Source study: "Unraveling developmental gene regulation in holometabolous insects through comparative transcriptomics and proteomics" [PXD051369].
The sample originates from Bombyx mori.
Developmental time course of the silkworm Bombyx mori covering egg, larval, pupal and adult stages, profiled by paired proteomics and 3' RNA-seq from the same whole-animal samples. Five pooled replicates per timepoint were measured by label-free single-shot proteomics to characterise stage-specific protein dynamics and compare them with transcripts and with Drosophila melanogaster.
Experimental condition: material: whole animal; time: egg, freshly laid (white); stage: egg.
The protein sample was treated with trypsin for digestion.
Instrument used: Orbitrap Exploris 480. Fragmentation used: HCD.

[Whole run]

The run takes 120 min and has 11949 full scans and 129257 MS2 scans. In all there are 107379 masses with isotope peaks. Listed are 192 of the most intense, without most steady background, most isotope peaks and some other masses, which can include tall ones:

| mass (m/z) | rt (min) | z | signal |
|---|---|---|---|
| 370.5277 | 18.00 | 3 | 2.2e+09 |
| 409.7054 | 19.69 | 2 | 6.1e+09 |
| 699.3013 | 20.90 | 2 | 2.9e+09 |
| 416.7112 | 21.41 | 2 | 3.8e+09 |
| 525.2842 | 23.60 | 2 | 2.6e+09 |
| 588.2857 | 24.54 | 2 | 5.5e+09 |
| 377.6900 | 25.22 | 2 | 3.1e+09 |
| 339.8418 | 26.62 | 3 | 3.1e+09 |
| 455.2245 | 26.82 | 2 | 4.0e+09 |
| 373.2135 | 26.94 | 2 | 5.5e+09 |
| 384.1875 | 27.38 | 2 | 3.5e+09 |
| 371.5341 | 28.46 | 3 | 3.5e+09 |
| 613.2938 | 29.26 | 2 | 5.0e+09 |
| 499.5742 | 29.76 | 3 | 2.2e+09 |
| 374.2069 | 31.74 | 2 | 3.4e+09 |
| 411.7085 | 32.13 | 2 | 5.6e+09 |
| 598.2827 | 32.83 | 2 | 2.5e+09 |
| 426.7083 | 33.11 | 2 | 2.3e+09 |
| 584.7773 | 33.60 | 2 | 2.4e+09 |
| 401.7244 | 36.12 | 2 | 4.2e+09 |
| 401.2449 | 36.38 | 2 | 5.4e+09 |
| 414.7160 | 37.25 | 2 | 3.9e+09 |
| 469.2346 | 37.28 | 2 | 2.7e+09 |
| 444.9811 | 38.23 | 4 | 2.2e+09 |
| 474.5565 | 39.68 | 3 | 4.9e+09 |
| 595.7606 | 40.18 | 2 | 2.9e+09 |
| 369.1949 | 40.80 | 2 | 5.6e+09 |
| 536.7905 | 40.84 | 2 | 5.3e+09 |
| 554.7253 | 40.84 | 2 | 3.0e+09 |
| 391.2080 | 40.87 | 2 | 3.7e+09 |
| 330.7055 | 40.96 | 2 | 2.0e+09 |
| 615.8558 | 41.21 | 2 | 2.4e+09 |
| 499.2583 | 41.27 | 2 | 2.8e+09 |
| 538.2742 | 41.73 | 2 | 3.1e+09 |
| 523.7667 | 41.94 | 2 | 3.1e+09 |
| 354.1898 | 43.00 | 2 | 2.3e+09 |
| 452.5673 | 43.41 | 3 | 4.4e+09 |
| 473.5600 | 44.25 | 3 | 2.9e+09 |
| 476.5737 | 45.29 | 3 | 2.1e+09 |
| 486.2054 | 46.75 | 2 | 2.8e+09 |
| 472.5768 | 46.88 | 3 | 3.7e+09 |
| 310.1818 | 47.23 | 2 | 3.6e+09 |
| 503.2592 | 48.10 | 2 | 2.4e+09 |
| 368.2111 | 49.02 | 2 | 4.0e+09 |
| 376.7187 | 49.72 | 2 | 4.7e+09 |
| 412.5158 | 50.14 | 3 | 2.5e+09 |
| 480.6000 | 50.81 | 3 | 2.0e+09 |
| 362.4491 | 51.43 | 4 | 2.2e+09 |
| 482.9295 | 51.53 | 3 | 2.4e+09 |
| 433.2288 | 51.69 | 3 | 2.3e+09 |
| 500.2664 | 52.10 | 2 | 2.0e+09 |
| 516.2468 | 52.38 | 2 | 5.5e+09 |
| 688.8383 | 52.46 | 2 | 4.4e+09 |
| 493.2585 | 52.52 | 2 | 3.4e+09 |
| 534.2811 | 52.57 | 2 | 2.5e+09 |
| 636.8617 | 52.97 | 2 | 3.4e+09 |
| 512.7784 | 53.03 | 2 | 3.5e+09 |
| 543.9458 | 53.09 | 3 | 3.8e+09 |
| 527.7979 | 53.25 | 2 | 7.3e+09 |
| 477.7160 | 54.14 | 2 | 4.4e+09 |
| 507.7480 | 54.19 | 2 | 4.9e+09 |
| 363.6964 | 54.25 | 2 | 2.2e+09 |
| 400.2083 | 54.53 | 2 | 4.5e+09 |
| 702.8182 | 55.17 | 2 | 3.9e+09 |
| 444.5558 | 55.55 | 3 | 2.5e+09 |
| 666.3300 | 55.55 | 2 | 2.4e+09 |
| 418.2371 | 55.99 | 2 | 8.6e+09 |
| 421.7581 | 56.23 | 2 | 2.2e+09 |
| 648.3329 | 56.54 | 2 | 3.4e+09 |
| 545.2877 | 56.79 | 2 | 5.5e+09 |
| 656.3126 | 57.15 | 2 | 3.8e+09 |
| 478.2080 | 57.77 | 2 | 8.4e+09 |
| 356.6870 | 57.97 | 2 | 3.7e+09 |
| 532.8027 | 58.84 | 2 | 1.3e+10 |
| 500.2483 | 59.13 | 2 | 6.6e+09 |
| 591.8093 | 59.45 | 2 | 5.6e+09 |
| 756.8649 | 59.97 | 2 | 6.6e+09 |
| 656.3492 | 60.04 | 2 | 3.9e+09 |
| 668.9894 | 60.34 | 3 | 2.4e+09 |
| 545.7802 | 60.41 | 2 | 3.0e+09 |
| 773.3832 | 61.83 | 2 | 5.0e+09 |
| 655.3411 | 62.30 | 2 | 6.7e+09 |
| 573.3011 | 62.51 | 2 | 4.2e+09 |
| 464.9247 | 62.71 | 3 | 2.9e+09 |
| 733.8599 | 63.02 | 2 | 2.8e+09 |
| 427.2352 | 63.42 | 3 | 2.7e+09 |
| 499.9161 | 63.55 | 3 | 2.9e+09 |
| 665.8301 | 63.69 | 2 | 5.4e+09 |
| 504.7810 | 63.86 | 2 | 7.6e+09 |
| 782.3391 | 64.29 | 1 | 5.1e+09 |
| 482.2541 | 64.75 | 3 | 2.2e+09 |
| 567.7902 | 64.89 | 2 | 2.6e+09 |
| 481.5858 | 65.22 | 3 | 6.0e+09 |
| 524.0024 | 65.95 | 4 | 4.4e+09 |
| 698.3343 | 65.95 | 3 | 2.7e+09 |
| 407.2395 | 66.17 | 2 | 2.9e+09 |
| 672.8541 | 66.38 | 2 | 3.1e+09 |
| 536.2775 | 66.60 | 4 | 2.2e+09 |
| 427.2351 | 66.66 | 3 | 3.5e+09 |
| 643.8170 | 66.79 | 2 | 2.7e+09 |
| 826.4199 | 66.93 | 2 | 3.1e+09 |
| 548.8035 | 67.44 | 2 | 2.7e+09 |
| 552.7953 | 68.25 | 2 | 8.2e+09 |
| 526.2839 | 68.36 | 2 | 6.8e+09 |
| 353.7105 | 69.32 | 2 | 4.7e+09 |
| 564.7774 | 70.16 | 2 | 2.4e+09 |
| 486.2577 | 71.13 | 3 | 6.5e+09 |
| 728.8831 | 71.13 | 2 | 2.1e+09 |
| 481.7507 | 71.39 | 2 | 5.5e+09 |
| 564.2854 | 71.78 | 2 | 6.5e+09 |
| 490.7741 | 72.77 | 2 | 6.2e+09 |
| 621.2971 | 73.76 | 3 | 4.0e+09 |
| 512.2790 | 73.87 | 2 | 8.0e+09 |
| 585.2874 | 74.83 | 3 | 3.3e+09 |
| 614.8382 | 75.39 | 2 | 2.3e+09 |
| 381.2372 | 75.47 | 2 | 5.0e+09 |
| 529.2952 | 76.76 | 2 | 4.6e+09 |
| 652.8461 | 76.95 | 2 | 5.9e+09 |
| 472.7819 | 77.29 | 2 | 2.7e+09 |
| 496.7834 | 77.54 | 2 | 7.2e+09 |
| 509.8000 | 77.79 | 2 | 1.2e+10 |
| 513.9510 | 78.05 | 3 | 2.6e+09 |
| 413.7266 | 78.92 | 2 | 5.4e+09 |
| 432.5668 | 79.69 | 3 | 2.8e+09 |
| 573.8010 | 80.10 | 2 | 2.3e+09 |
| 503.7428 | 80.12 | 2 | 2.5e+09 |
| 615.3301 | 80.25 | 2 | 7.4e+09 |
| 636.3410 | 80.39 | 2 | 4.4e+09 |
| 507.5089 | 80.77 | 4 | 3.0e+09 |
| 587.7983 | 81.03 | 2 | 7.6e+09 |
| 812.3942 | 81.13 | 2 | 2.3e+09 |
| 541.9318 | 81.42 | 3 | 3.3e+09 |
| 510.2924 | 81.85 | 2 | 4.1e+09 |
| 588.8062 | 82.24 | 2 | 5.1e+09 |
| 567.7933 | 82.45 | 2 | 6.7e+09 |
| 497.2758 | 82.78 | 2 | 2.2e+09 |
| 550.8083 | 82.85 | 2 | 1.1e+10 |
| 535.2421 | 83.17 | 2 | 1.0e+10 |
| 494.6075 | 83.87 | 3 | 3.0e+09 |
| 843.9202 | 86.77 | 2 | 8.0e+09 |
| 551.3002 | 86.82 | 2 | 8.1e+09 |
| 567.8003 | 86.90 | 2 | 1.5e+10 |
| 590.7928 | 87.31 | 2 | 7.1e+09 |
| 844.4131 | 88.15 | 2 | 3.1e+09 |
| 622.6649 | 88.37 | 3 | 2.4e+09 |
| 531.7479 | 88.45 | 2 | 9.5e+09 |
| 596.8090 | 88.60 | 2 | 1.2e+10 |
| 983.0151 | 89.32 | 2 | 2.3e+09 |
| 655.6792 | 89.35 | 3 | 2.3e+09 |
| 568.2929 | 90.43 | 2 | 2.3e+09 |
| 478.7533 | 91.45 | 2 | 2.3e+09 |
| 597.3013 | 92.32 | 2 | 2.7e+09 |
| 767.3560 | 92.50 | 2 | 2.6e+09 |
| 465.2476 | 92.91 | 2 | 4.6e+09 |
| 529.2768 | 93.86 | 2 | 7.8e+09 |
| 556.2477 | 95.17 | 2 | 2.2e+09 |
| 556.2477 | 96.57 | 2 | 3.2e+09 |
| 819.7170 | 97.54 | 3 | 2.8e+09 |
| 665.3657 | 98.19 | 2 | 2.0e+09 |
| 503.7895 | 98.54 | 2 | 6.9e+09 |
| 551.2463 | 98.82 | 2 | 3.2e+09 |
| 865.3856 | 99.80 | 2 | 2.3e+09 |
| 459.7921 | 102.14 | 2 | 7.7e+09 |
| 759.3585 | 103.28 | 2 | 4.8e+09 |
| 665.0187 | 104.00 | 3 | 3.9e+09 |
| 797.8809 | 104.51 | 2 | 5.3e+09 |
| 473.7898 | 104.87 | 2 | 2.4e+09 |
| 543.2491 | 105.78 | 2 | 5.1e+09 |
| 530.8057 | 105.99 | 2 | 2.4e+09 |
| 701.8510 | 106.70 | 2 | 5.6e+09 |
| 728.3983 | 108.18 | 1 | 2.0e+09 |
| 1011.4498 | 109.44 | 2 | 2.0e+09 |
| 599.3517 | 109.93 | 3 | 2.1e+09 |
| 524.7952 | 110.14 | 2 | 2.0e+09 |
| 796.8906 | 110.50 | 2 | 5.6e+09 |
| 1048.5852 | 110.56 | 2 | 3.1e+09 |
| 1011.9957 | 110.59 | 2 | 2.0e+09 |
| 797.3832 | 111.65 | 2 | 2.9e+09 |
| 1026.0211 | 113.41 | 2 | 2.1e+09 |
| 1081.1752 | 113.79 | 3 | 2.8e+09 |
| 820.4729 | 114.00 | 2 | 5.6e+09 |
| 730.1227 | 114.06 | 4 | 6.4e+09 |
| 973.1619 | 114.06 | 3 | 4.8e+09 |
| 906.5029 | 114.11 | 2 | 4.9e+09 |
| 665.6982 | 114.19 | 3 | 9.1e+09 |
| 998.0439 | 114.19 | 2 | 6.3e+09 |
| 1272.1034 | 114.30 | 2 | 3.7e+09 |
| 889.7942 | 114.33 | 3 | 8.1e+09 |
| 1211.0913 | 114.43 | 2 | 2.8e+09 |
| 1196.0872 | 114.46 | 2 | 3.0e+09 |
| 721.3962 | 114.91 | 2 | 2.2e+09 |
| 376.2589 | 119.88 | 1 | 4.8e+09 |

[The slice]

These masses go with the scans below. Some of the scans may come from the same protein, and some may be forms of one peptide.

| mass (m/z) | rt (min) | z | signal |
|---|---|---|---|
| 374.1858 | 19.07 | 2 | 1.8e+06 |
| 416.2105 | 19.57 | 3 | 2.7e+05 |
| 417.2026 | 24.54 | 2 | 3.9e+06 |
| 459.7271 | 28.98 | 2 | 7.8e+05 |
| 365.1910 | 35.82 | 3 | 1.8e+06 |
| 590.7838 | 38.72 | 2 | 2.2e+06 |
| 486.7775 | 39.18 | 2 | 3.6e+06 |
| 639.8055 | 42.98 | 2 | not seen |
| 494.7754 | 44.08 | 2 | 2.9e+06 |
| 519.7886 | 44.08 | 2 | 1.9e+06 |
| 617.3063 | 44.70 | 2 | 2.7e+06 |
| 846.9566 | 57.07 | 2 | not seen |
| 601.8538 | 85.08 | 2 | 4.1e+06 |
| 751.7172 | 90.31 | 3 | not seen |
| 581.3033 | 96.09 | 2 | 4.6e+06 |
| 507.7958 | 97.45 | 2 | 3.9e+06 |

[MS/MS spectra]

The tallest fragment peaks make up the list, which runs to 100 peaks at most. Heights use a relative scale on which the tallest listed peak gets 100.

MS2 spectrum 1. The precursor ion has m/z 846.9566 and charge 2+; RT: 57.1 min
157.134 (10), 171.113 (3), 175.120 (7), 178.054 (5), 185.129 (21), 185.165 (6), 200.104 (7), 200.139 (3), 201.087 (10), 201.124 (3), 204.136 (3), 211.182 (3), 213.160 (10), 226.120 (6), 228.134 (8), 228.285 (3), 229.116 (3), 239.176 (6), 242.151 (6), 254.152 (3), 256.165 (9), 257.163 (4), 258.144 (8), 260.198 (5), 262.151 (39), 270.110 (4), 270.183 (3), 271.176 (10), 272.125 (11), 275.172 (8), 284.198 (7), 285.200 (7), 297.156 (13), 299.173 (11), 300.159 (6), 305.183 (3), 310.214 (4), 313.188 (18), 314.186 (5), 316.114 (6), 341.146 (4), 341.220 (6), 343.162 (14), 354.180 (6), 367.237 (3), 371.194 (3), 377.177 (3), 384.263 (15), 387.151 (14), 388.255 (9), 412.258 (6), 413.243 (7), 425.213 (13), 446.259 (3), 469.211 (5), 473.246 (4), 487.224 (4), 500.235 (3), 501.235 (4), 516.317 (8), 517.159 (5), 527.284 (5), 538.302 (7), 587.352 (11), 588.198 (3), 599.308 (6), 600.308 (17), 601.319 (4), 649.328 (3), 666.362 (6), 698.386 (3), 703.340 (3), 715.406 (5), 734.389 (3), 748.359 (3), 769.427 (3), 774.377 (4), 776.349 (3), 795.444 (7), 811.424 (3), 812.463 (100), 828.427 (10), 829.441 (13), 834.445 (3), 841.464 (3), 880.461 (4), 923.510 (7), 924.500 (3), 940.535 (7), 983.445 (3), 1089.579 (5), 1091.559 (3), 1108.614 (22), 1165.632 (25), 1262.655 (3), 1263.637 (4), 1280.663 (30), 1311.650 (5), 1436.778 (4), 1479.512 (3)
Fragment matches: 275.172: y2 +QK, 388.255: y3 +L, 516.317: y4 +Q, 587.352: y5 +A, 715.406: y6 +Q, 812.463: y7 +P, 940.535: y8 +Q, 1108.614: y10 +PA, 1165.632: y11 +G, 1280.663: y12 +D, 185.129: b2 +LA, 256.165: b3 +A, 313.188: b4 +G, 412.258: b5 +V, 527.284: b6 +D, 880.461: b10, 257.163: y2-H2O, 258.144: y2-NH3, 698.386: y6-NH3, 795.444: y7-NH3, 923.510: y8-NH3, 1262.655: y12-H2O, 1263.637: y12-NH3, 734.389: b9-H2O, 157.134: a2, 384.263: a5, 200.104: internal AQ, 226.120: internal QP, 228.134: internal AGV, 242.151: internal QL, 270.110: internal DGP, 272.125: internal GVD, 297.156: internal PAQ, 299.173: internal AAGV, 341.146: internal DGPA, 343.162: internal AGVD, 354.180: internal QPQ, 425.213: internal AQPQ, 538.302: internal PQAQL, 666.362: internal PQAQLQ
Shortlist:
- LAAGVDGPAQPQAQLQK as its M+1 isotope [very strong]
From: Karst (A0A8R2M7B4)

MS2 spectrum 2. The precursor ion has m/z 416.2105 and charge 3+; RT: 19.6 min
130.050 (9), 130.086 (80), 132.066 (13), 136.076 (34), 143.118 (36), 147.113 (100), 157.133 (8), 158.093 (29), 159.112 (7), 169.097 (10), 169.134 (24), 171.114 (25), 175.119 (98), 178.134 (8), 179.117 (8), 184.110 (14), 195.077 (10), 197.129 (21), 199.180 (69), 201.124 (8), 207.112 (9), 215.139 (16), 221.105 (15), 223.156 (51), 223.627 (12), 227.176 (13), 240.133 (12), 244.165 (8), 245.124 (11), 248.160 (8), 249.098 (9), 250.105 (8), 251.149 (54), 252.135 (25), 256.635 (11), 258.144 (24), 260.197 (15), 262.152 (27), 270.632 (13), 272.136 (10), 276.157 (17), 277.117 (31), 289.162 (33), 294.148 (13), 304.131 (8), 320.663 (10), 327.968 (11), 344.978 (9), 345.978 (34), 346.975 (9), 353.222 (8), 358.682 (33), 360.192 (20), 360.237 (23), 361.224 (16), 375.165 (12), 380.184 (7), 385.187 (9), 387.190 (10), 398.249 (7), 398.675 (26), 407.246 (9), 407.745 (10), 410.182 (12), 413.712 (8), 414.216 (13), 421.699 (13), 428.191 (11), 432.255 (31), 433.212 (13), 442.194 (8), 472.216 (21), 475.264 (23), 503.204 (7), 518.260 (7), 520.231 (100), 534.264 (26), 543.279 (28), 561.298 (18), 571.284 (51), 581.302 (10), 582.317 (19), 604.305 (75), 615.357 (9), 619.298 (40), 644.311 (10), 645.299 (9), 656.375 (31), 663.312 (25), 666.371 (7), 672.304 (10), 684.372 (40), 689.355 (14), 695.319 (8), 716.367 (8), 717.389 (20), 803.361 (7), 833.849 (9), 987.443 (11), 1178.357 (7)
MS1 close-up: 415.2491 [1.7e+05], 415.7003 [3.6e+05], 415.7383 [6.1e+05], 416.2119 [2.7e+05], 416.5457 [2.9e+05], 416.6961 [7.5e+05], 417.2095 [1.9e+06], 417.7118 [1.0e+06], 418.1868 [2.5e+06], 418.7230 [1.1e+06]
Fragment matches: 175.119: y1 +R, 262.152: y2 +S, 361.224: y3 +V, 432.255: y4 +A, 561.298: y5 +E, 689.355: y7 +GA, 413.712: y8^2 +H, 258.144: b2 +EK, 158.093: y1-NH3, 245.124: y2-NH3, 240.133: b2-H2O, 270.632: b4-H2O^2, 136.076: imm Y
Shortlist:
- EKYHGAEAVSR [very strong]
From: Karst (A0A8R2M7B4)

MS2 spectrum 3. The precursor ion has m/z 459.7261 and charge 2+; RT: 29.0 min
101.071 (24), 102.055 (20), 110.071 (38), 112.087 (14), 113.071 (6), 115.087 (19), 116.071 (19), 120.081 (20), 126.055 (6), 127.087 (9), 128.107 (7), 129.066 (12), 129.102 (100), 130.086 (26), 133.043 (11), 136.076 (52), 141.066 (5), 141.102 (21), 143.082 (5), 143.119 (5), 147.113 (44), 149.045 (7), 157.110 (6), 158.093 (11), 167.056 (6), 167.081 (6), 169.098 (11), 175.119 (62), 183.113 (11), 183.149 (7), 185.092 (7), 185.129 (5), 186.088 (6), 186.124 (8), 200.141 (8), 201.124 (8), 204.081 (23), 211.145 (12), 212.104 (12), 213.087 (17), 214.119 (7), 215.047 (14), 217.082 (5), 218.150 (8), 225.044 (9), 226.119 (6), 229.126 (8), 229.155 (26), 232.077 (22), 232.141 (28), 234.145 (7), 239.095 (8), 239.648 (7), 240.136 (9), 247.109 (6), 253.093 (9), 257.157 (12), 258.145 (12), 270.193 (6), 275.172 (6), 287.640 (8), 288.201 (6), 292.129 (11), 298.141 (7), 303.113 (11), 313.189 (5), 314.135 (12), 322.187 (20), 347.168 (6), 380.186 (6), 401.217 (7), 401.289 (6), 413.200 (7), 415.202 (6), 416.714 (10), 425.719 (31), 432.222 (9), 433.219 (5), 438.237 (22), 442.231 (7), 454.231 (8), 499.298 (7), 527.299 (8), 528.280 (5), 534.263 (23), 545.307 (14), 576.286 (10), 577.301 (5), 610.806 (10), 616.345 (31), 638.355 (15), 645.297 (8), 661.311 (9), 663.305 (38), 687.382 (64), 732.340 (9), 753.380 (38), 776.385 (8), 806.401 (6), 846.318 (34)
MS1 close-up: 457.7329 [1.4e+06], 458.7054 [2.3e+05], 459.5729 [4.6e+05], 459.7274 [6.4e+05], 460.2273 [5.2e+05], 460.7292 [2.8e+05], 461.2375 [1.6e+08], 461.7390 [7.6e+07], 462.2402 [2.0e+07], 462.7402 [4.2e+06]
Fragment matches: 175.119: y1 +R, 432.222: y3 +QE, 545.307: y4 +L, 616.345: y5 +A, 687.382: y6 +A, 232.077: b2 +AC(+57.02), 303.113: b3 +A, 157.110: y1-H2O, 158.093: y1-NH3, 527.299: y4-H2O, 528.280: y4-NH3, 204.081: a2, 101.071: imm Q, 102.055: imm E, 112.087: imm R-NH3, 133.043: imm C(cam)
Shortlist:
- AC(+57.02)AALQER [very strong]
From: Karst (A0A8R2M7B4)

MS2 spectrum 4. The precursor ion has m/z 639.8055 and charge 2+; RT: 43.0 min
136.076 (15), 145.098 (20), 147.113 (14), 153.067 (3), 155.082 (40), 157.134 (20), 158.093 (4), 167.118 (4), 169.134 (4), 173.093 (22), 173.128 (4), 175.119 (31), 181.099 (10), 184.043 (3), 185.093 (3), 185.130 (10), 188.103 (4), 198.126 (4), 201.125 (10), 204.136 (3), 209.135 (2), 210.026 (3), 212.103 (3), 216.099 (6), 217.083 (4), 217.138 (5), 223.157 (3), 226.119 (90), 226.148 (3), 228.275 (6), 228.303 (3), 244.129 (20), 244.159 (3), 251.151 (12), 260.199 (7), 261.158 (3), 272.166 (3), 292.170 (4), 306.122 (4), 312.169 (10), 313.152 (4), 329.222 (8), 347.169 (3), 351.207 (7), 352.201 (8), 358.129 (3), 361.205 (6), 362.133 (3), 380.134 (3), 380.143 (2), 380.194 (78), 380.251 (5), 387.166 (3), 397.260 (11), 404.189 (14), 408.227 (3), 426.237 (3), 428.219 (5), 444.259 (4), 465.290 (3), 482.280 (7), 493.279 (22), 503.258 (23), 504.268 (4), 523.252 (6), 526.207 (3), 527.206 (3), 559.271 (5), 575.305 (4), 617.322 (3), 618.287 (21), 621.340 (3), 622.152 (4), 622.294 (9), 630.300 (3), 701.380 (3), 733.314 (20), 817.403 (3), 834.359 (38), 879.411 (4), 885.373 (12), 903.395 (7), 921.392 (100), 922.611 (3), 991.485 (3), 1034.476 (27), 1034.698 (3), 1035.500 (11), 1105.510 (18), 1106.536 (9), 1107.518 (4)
Fragment matches: 175.119: y1 +R, 347.169: y3 +GD, 404.189: y4 +G, 503.258: y5 +V, 618.287: y6 +D, 733.314: y7 +D, 834.359: y8 +T, 921.392: y9 +S, 1034.476: y10 +L, 1105.510: y11 +A, 173.093: b2 +AT, 244.129: b3 +A, 158.093: y1-NH3, 387.166: y4-NH3, 155.082: b2-H2O, 226.119: b3-H2O, 426.237: b5-H2O, 145.098: a2, 630.300: p-H2O^2, 157.134: internal AL-CO, 173.128: internal LS-CO, 185.130: internal AL, 201.125: internal LS, 217.083: internal TD
Shortlist:
- ATALSTDDVGGDR as its M+1 isotope [very strong]
From: Karst (A0A8R2M7B4)

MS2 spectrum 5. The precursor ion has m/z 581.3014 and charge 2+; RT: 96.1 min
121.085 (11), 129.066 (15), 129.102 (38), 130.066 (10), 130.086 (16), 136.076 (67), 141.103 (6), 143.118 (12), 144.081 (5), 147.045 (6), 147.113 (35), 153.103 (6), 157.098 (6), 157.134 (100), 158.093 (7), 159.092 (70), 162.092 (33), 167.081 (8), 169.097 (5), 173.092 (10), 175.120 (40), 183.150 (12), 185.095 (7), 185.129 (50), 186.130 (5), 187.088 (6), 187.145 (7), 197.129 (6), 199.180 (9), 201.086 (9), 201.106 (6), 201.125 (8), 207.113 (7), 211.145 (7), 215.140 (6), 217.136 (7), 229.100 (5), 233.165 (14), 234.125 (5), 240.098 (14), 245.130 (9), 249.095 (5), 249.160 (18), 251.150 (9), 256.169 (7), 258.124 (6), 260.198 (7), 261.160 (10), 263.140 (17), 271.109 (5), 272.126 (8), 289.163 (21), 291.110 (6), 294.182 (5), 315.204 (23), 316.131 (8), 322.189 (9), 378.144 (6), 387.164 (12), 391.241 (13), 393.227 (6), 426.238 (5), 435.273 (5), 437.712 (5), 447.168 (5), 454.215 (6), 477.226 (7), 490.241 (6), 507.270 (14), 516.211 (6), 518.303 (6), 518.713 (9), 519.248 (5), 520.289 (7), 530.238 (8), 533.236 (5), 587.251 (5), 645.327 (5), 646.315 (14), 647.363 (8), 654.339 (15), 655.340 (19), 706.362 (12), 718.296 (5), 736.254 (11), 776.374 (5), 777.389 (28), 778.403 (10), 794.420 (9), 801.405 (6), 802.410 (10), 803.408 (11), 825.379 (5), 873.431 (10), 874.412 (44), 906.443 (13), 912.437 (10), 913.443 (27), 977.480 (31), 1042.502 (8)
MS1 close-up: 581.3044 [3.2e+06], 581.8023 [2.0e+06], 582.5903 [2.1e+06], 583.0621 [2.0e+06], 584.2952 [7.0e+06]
Fragment matches: 147.113: y1 +K, 260.198: y2 +L, 391.241: y3 +M, 520.289: y4 +E, 706.362: y5 +W, 777.389: y6 +A, 906.443: y7 +E, 977.480: y8 +A, 185.129: b2 +AL, 256.169: b3 +A, 129.102: y1-H2O, 130.086: y1-NH3, 157.134: a2, 272.126: internal AEA, 516.211: internal EAWE, 159.092: imm W, 186.130: b2 13C
Shortlist:
- ALAEAWEMLK [very strong]
From: Karst (A0A8R2M7B4)

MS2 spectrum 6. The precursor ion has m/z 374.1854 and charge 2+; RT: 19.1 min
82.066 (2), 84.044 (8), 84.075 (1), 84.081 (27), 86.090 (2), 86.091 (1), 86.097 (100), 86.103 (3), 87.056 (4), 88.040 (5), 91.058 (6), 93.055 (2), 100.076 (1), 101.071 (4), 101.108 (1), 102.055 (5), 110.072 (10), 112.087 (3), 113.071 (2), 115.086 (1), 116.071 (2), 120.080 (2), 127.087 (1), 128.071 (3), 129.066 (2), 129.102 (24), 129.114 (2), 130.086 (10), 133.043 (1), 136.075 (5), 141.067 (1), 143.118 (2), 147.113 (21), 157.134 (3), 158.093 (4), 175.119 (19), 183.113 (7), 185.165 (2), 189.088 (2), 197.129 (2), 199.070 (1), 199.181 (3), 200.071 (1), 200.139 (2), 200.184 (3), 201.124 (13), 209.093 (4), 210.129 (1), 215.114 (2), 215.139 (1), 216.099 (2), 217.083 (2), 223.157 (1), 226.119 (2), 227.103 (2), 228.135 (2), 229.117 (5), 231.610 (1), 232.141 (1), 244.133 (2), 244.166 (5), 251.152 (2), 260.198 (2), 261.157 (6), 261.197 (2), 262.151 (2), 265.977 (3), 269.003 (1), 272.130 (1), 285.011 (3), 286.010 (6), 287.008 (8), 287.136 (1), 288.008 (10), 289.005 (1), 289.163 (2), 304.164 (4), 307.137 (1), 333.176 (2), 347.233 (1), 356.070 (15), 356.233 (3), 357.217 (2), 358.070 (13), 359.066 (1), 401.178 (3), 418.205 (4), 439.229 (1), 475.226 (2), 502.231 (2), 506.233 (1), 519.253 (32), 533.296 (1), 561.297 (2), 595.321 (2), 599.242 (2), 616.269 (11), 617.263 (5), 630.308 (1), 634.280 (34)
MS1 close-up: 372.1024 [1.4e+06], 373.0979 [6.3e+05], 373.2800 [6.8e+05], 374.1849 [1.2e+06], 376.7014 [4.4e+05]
Fragment matches: none made
Shortlist: unassigned

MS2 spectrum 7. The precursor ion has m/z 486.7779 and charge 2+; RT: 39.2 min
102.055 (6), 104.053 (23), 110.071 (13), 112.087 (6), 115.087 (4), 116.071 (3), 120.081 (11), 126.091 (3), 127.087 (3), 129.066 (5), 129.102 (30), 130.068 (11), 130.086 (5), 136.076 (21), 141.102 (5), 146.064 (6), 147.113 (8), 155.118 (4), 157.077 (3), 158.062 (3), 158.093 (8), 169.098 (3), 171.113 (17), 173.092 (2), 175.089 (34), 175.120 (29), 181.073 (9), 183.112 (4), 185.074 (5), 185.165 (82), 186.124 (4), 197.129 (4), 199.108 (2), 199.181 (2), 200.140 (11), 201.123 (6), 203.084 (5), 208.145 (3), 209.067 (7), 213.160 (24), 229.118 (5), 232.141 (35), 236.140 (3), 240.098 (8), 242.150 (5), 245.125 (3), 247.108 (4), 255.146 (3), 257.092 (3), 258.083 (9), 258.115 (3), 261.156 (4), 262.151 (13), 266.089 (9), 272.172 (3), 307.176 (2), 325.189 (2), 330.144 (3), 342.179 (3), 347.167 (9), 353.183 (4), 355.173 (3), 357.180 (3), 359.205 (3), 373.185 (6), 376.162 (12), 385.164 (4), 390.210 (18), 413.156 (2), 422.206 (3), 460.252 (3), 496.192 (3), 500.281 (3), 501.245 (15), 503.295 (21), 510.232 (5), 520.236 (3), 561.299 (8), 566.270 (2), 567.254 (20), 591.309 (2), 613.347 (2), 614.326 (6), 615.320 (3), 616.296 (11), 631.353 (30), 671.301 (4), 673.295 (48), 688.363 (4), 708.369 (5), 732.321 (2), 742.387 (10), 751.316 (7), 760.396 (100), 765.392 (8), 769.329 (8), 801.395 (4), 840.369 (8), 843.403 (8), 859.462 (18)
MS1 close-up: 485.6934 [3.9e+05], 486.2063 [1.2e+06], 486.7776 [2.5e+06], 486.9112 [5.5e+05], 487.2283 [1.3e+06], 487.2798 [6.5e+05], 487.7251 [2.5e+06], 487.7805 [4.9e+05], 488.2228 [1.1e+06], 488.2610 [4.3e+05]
Fragment matches: 175.120: y1 +R, 262.151: y2 +S, 390.210: y3 +Q, 503.295: y4 +I, 631.353: y5 +Q, 760.396: y6 +E, 859.462: y7 +V, 213.160: b2 +LV, 158.093: y1-NH3, 245.125: y2-NH3, 373.185: y3-NH3, 613.347: y5-H2O, 614.326: y5-NH3, 307.176: y5-H2O^2, 742.387: y6-H2O, 185.165: a2, 357.180: internal VEQ, 102.055: imm E, 112.087: imm R-NH3
Shortlist:
- LVEQIQSR [very strong]
From: Karst (A0A8R2M7B4)

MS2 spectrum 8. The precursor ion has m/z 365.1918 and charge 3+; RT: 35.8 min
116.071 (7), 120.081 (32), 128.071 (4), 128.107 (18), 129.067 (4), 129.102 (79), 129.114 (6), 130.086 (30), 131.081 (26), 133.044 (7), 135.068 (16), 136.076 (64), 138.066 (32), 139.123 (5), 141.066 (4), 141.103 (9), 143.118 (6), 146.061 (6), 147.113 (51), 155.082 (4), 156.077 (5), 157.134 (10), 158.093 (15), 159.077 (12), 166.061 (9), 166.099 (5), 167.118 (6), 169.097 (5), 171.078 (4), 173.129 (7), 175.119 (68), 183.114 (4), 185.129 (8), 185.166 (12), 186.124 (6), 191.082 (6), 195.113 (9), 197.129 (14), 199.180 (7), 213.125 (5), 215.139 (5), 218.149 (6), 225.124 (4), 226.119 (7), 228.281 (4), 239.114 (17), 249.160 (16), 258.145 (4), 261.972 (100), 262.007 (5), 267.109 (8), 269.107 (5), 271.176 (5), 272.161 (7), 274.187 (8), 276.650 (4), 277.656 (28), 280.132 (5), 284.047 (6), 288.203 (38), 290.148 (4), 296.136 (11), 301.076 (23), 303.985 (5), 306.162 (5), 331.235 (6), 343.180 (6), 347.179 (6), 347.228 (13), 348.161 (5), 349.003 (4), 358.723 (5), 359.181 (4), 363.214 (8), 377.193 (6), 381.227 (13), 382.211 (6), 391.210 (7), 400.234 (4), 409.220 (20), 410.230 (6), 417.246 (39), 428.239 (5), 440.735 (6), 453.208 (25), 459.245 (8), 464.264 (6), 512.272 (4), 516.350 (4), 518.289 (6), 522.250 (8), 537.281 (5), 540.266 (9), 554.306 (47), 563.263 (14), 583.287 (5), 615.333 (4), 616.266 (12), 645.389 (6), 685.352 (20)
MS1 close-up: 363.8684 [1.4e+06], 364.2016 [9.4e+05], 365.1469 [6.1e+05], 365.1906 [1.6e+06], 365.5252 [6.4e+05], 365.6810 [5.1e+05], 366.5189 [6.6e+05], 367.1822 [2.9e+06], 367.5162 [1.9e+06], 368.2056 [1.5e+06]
Fragment matches: 175.119: y1 +R, 288.203: y2 +L, 417.246: y3 +E, 554.306: y4 +H, 277.656: y4^2, 685.352: y5 +M, 343.180: y5^2, 239.114: b2 +HT, 296.136: b3 +G, 409.220: b4 +L, 540.266: b5 +M, 158.093: y1-NH3, 271.176: y2-NH3, 537.281: y4-NH3, 391.210: b4-H2O, 522.250: b5-H2O, 381.227: a4, 272.161: internal TGL, 129.114: imm R
Shortlist:
- HTGLMHELR [very strong]
From: Karst (A0A8R2M7B4)

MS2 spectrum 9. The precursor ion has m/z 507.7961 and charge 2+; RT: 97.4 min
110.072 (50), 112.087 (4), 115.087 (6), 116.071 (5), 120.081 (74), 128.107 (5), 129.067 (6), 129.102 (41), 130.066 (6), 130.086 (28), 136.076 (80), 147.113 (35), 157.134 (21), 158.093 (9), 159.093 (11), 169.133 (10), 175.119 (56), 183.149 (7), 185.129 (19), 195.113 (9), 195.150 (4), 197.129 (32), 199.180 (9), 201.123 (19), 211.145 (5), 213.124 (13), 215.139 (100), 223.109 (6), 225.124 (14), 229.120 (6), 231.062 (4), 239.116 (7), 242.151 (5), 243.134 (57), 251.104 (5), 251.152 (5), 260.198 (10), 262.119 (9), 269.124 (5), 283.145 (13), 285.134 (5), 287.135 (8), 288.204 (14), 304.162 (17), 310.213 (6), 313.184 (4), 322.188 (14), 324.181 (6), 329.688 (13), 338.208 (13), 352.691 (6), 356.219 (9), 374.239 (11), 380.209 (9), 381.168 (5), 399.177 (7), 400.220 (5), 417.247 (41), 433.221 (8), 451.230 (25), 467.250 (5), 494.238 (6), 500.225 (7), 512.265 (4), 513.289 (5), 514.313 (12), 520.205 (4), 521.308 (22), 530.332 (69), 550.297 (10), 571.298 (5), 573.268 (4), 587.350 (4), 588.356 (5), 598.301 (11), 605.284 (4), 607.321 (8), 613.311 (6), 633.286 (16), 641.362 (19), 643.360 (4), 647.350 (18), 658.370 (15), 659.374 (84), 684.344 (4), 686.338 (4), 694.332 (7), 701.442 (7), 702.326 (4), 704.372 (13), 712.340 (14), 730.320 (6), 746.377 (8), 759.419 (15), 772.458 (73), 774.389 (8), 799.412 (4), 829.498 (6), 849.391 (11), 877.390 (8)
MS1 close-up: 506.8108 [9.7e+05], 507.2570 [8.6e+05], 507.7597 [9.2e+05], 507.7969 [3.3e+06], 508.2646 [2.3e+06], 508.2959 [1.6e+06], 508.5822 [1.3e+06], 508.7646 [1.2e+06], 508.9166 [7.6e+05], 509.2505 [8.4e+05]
Fragment matches: 175.119: y1 +R, 304.162: y2 +E, 417.247: y3 +L, 530.332: y4 +L, 659.374: y5 +E, 772.458: y6 +L, 243.134: b2 +EL, 356.219: b3 +L, 158.093: y1-NH3, 287.135: y2-NH3, 400.220: y3-NH3, 641.362: y5-H2O, 225.124: b2-H2O, 338.208: b3-H2O, 467.250: b4-H2O, 215.139: a2, 112.087: imm R-NH3
Shortlist:
- ELLELLER [very strong]
From: Karst (A0A8R2M7B4)

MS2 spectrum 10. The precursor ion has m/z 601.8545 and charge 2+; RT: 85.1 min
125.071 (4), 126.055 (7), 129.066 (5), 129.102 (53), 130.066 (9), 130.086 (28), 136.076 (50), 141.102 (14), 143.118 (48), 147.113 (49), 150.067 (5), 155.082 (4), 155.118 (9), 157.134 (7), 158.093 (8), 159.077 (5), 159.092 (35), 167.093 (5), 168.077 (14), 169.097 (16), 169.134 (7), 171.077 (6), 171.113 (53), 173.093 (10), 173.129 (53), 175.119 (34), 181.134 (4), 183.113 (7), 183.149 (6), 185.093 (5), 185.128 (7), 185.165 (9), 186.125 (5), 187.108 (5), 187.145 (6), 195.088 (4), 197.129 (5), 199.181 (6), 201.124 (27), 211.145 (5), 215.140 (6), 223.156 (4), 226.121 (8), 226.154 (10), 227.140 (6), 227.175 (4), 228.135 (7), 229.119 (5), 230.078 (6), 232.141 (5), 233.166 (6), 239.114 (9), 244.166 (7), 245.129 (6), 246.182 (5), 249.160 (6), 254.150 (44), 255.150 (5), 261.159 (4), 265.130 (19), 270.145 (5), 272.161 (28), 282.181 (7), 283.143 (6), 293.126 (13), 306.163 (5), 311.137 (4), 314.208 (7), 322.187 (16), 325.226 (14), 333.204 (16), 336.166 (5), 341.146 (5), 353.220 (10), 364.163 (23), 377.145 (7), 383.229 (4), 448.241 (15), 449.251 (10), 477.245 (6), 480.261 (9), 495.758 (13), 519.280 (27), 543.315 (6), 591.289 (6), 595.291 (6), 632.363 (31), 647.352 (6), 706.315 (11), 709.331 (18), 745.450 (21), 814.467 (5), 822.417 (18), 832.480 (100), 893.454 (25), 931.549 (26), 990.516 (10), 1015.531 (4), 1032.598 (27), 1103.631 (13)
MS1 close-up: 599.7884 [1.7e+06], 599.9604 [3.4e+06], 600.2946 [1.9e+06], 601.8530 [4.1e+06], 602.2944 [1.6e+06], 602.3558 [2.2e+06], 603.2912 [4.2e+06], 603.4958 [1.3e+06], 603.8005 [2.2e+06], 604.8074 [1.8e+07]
Fragment matches: 147.113: y1 +K, 246.182: y2 +V, 448.241: y4 +DS, 519.280: y5 +A, 632.363: y6 +L, 745.450: y7 +L, 832.480: y8 +S, 931.549: y9 +V, 1032.598: y10 +T, 1103.631: y11 +A, 171.113: b2 +VA, 272.161: b3 +T, 129.102: y1-H2O, 130.086: y1-NH3, 814.467: y8-H2O, 543.315: y11-H2O^2, 254.150: b3-H2O, 353.220: b4-H2O, 143.118: a2, 244.166: a3, 314.208: internal SLL
Shortlist:
- VATVSLLADSVK [very strong]
From: Karst (A0A8R2M7B4)

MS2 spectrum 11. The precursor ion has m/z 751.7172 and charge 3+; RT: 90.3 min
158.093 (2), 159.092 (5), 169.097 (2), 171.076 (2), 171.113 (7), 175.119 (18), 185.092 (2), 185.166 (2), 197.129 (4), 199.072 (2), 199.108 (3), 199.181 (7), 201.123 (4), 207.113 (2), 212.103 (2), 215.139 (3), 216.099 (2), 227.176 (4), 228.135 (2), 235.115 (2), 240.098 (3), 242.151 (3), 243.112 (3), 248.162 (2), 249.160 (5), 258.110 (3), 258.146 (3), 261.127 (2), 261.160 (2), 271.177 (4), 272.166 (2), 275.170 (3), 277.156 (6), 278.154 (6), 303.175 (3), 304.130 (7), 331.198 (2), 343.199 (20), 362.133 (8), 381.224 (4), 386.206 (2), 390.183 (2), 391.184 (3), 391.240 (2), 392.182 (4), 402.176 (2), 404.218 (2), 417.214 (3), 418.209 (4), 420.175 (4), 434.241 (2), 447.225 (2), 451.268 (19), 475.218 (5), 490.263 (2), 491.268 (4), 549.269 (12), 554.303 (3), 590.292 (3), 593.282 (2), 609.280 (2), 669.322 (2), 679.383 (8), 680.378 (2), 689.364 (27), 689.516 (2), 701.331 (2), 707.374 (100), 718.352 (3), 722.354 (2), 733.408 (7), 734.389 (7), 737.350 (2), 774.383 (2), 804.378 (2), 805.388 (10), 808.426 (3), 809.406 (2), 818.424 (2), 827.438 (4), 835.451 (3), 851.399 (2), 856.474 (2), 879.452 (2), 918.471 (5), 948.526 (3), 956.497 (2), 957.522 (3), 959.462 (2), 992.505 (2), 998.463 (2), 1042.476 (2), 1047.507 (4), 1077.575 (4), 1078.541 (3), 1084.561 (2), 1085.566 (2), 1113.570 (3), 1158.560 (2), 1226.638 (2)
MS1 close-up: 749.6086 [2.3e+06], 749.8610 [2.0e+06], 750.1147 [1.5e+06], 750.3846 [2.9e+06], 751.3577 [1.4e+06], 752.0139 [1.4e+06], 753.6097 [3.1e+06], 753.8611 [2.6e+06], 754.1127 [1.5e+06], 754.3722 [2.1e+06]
Fragment matches: 275.170: y2 +QK, 404.218: y3 +E, 590.292: y4 +W, 718.352: y5 +Q, 805.388: y6 +S, 918.471: y7 +L, 1047.507: y8 +E, 227.176: b2 +LL, 734.389: b6, 835.451: b7 +T, 948.526: b8 +L, 1077.575: b9 +E, 258.146: y2-NH3, 386.206: y3-H2O, 701.331: y5-NH3, 1158.560: y9-NH3, 451.268: b4-H2O, 818.424: b7-NH3, 199.181: a2, 159.092: imm W
Shortlist:
- LLNQHQTLEQELSQWEQK as its M+1 isotope [very strong]
From: Karst (A0A8R2M7B4)

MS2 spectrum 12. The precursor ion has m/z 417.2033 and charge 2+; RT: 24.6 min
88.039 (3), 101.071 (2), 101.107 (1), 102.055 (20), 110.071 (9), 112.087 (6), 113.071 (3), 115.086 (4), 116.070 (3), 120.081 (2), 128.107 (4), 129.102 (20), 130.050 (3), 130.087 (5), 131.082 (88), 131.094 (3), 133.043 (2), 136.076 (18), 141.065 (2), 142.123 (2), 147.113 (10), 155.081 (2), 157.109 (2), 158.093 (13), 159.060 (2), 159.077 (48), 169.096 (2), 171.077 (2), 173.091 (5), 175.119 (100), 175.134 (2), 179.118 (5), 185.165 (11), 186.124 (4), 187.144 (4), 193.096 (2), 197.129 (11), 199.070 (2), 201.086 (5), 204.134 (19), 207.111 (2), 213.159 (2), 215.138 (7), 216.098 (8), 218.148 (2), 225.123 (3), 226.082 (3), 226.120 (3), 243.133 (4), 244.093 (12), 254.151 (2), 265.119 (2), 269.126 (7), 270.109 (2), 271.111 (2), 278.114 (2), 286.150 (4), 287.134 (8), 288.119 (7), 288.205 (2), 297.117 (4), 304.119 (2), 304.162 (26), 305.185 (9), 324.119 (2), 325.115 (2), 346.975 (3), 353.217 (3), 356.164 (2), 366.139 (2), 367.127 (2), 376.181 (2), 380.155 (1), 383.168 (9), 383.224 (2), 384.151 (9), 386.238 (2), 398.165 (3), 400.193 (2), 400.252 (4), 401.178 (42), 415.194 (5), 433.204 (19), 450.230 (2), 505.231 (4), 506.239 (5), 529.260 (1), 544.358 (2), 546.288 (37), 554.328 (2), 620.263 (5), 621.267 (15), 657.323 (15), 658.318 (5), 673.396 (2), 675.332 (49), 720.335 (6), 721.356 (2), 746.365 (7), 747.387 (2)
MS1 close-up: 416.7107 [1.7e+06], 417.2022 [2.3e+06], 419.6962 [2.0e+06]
Fragment matches: 175.119: y1 +R, 304.162: y2 +E, 433.204: y3 +E, 546.288: y4 +L, 675.332: y5 +E, 746.365: y6 +A, 159.077: b2 +SA, 288.119: b3 +E, 157.109: y1-H2O, 158.093: y1-NH3, 286.150: y2-H2O, 287.134: y2-NH3, 415.194: y3-H2O, 529.260: y4-NH3, 657.323: y5-H2O, 141.065: b2-H2O, 270.109: b3-H2O, 131.082: a2, 173.091: internal AE-CO, 201.086: internal AE, 215.138: internal EL-CO, 225.123: internal EL-H2O, 243.133: internal EL, 102.055: imm E, 112.087: imm R-NH3
Shortlist:
- SAELEER [weak]
- SAEIEER [weak]
From: Karst (A0A8R2M7B4)

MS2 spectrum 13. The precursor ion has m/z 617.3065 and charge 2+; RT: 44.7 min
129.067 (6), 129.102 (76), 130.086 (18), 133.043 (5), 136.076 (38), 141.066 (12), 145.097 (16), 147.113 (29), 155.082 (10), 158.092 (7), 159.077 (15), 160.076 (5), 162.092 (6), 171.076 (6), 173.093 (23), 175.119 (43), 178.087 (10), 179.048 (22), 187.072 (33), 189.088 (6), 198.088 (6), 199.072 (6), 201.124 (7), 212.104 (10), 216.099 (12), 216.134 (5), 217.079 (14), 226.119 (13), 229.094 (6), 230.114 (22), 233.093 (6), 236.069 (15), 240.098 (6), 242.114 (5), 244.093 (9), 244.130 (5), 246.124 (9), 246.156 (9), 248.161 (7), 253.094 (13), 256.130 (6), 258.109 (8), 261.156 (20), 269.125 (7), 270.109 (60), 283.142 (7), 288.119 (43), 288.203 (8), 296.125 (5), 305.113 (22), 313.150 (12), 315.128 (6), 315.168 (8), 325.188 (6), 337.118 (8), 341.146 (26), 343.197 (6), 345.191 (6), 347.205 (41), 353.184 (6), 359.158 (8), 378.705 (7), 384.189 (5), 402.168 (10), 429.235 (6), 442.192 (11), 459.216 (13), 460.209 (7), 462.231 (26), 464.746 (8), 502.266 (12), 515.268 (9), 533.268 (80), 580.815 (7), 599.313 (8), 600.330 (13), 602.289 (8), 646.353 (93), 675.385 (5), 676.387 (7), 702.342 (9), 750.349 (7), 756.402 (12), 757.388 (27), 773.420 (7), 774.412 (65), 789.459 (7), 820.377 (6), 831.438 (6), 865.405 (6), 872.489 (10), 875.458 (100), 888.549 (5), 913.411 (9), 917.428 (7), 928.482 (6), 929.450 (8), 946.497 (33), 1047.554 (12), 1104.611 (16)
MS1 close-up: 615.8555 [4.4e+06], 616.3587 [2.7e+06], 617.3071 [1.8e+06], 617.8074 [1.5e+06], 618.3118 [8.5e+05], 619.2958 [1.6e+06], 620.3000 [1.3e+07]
Fragment matches: 175.119: y1 +R, 246.156: y2 +A, 347.205: y3 +T, 462.231: y4 +D, 533.268: y5 +A, 646.353: y6 +L, 774.412: y7 +Q, 875.458: y8 +T, 946.497: y9 +A, 1047.554: y10 +T, 187.072: b2 +AD, 288.119: b3 +T, 359.158: b4 +A, 460.209: b5 +T, 158.092: y1-NH3, 315.168: y6-NH3^2, 756.402: y7-H2O, 757.388: y7-NH3, 378.705: y7-H2O^2, 928.482: y9-H2O, 464.746: y9-H2O^2, 515.268: y10-H2O^2, 270.109: b3-H2O, 341.146: b4-H2O, 442.192: b5-H2O, 159.077: a2, 145.097: internal TA-CO, 155.082: internal TA-H2O, 173.093: internal TA, 212.104: internal TQ-H2O, 230.114: internal TQ, 325.188: internal TQL-H2O, 343.197: internal TQL
Shortlist:
- ADTATQLADTAR [very strong]
From: Karst (A0A8R2M7B4)

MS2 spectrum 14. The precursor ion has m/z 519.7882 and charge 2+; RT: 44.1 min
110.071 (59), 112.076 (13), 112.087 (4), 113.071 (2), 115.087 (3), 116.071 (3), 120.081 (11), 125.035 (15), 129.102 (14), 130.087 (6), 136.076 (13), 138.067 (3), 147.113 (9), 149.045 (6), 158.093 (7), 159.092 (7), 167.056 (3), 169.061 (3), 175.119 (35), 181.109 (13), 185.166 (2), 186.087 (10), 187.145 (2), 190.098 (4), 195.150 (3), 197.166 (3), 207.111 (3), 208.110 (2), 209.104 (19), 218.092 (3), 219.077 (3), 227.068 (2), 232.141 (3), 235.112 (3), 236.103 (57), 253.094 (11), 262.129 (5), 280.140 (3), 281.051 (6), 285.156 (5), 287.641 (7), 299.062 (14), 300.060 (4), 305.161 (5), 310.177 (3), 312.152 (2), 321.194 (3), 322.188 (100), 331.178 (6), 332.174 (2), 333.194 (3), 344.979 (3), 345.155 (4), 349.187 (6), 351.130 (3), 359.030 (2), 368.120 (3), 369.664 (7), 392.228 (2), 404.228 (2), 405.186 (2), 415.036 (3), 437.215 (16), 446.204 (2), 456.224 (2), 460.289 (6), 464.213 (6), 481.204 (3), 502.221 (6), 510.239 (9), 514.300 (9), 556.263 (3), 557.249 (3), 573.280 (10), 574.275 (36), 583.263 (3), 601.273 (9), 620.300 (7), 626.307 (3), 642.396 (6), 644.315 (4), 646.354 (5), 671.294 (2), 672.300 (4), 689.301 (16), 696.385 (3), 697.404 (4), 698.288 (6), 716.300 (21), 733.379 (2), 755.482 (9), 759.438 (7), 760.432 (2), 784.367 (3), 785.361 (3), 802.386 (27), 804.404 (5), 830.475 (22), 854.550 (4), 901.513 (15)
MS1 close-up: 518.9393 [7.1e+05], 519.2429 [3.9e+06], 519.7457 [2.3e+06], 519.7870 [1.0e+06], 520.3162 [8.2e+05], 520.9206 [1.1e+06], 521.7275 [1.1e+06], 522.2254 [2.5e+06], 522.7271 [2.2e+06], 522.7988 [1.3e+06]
Fragment matches: 175.119: y1 +R, 460.289: y4 +TLA, 646.354: y6 +AD, 759.438: y7 +L, 830.475: y8 +A, 901.513: y9 +A, 209.104: b2 +HA, 280.140: b3 +A, 158.093: y1-NH3, 262.129: b3-H2O, 181.109: a2, 110.071: imm H, 112.087: imm R-NH3
Shortlist:
- HAALADTLAR [very strong]
From: Karst (A0A8R2M7B4)

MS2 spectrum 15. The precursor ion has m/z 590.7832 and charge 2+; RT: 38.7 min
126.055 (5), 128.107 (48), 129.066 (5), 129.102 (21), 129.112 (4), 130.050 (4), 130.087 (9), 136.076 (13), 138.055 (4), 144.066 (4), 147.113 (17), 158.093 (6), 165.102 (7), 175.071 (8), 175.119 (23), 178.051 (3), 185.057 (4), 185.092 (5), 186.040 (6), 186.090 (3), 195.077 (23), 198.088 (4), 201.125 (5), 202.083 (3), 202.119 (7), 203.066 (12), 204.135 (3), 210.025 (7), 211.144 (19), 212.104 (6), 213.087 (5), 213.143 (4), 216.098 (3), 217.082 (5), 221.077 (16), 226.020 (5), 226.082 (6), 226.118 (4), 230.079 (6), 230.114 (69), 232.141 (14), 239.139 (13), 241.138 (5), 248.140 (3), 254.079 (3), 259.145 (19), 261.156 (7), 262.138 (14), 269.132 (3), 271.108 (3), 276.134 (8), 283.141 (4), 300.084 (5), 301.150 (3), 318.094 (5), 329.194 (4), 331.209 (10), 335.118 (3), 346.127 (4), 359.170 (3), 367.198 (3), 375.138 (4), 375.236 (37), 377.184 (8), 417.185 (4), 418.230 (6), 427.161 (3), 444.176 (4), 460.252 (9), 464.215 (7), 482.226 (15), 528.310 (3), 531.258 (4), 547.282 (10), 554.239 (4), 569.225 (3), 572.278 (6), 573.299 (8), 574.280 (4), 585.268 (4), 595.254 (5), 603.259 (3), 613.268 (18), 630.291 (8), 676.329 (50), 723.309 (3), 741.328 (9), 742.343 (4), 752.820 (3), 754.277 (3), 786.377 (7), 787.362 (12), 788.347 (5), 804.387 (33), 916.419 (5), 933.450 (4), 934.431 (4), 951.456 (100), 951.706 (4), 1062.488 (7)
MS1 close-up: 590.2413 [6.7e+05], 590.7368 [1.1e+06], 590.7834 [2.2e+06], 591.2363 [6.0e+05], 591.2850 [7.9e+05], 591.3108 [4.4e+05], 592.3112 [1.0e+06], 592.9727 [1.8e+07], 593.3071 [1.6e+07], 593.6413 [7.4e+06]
Fragment matches: 175.119: y1 +R, 232.141: y2 +G, 331.209: y3 +V, 460.252: y4 +E, 676.329: y6 +SE, 804.387: y7 +Q, 951.456: y8 +F, 230.114: b2 +TQ, 377.184: b3 +F, 158.093: y1-NH3, 786.377: y7-H2O, 787.362: y7-NH3, 933.450: y8-H2O, 934.431: y8-NH3, 1062.488: y9-NH3, 531.258: y9-H2O^2, 212.104: b2-H2O, 213.087: b2-NH3, 359.170: b3-H2O, 202.119: a2, 346.127: internal SEE, 129.112: imm R
Shortlist:
- TQFQSEEVGR [very strong]
From: Karst (A0A8R2M7B4)

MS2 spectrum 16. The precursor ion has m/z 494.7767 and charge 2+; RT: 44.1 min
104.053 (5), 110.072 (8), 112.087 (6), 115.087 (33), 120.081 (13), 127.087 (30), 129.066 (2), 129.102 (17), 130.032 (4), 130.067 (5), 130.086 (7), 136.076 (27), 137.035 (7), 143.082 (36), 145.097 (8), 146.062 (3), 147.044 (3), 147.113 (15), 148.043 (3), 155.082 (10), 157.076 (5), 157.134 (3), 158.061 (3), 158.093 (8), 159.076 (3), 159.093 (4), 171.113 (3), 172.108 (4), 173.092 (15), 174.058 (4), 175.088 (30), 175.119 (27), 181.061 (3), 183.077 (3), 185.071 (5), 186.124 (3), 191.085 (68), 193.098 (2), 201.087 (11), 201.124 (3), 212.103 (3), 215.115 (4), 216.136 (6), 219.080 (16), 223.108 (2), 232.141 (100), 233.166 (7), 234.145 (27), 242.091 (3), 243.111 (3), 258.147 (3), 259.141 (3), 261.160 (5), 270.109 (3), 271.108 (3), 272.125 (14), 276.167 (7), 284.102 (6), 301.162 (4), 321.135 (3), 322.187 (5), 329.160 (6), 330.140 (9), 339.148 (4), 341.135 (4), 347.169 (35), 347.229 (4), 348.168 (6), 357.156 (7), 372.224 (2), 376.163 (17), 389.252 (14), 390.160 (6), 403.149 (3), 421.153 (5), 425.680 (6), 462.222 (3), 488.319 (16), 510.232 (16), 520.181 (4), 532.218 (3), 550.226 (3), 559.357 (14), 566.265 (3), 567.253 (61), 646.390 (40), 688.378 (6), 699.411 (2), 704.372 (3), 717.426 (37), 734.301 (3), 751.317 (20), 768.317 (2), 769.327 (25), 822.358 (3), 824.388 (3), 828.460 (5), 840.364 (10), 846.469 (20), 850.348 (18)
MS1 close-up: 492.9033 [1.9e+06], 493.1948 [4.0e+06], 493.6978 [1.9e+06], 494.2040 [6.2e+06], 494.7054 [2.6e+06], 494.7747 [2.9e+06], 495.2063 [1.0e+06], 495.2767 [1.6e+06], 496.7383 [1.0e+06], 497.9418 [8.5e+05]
Fragment matches: 175.119: y1 +R, 276.167: y2 +T, 389.252: y3 +L, 488.319: y4 +V, 559.357: y5 +A, 646.390: y6 +S, 717.426: y7 +A, 846.469: y8 +E, 143.082: b2 +AA, 272.125: b3 +E, 158.093: y1-NH3, 259.141: y2-NH3, 372.224: y3-NH3, 699.411: y7-H2O, 828.460: y8-H2O, 115.087: a2, 258.147: internal SAV, 112.087: imm R-NH3
Shortlist:
- AAEASAVLTR [very strong]
From: Karst (A0A8R2M7B4)

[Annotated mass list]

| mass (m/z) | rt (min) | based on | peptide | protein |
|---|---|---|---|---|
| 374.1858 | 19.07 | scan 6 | no label | - |
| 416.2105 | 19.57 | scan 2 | EKYHGAEAVSR | Karst (A0A8R2M7B4) |
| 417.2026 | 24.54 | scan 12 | SAELEER (I or L uncertain) | Karst (A0A8R2M7B4) |
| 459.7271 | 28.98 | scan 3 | AC(+57.02)AALQER | Karst (A0A8R2M7B4) |
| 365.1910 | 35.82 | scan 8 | HTGLMHELR | Karst (A0A8R2M7B4) |
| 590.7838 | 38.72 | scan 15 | TQFQSEEVGR | Karst (A0A8R2M7B4) |
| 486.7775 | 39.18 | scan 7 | LVEQIQSR | Karst (A0A8R2M7B4) |
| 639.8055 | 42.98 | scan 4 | ATALSTDDVGGDR as its M+1 isotope | Karst (A0A8R2M7B4) |
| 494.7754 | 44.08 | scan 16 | AAEASAVLTR | Karst (A0A8R2M7B4) |
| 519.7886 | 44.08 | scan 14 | HAALADTLAR | Karst (A0A8R2M7B4) |
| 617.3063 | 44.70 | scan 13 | ADTATQLADTAR | Karst (A0A8R2M7B4) |
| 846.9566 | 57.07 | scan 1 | LAAGVDGPAQPQAQLQK as its M+1 isotope | Karst (A0A8R2M7B4) |
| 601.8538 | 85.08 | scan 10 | VATVSLLADSVK | Karst (A0A8R2M7B4) |
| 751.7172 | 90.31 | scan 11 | LLNQHQTLEQELSQWEQK as its M+1 isotope | Karst (A0A8R2M7B4) |
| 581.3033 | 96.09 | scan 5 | ALAEAWEMLK | Karst (A0A8R2M7B4) |
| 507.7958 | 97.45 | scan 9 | ELLELLER | Karst (A0A8R2M7B4) |

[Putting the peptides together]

- Scans 1, 2, 3, 4, 5, 7, 8, 9, 10, 11, 12, 13, 14, 15 and 16: 15 peptides of Karst (A0A8R2M7B4). These scans cover residues 503-513, 524-531, 561-570, 602-618, 687-695, 1168-1179, 1572-1589, 1766-1778, 1827-1836, 1943-1950, 2042-2051, 2535-2544, 2948-2959, 3171-3178 and 3499-3505 of its 4123 residues.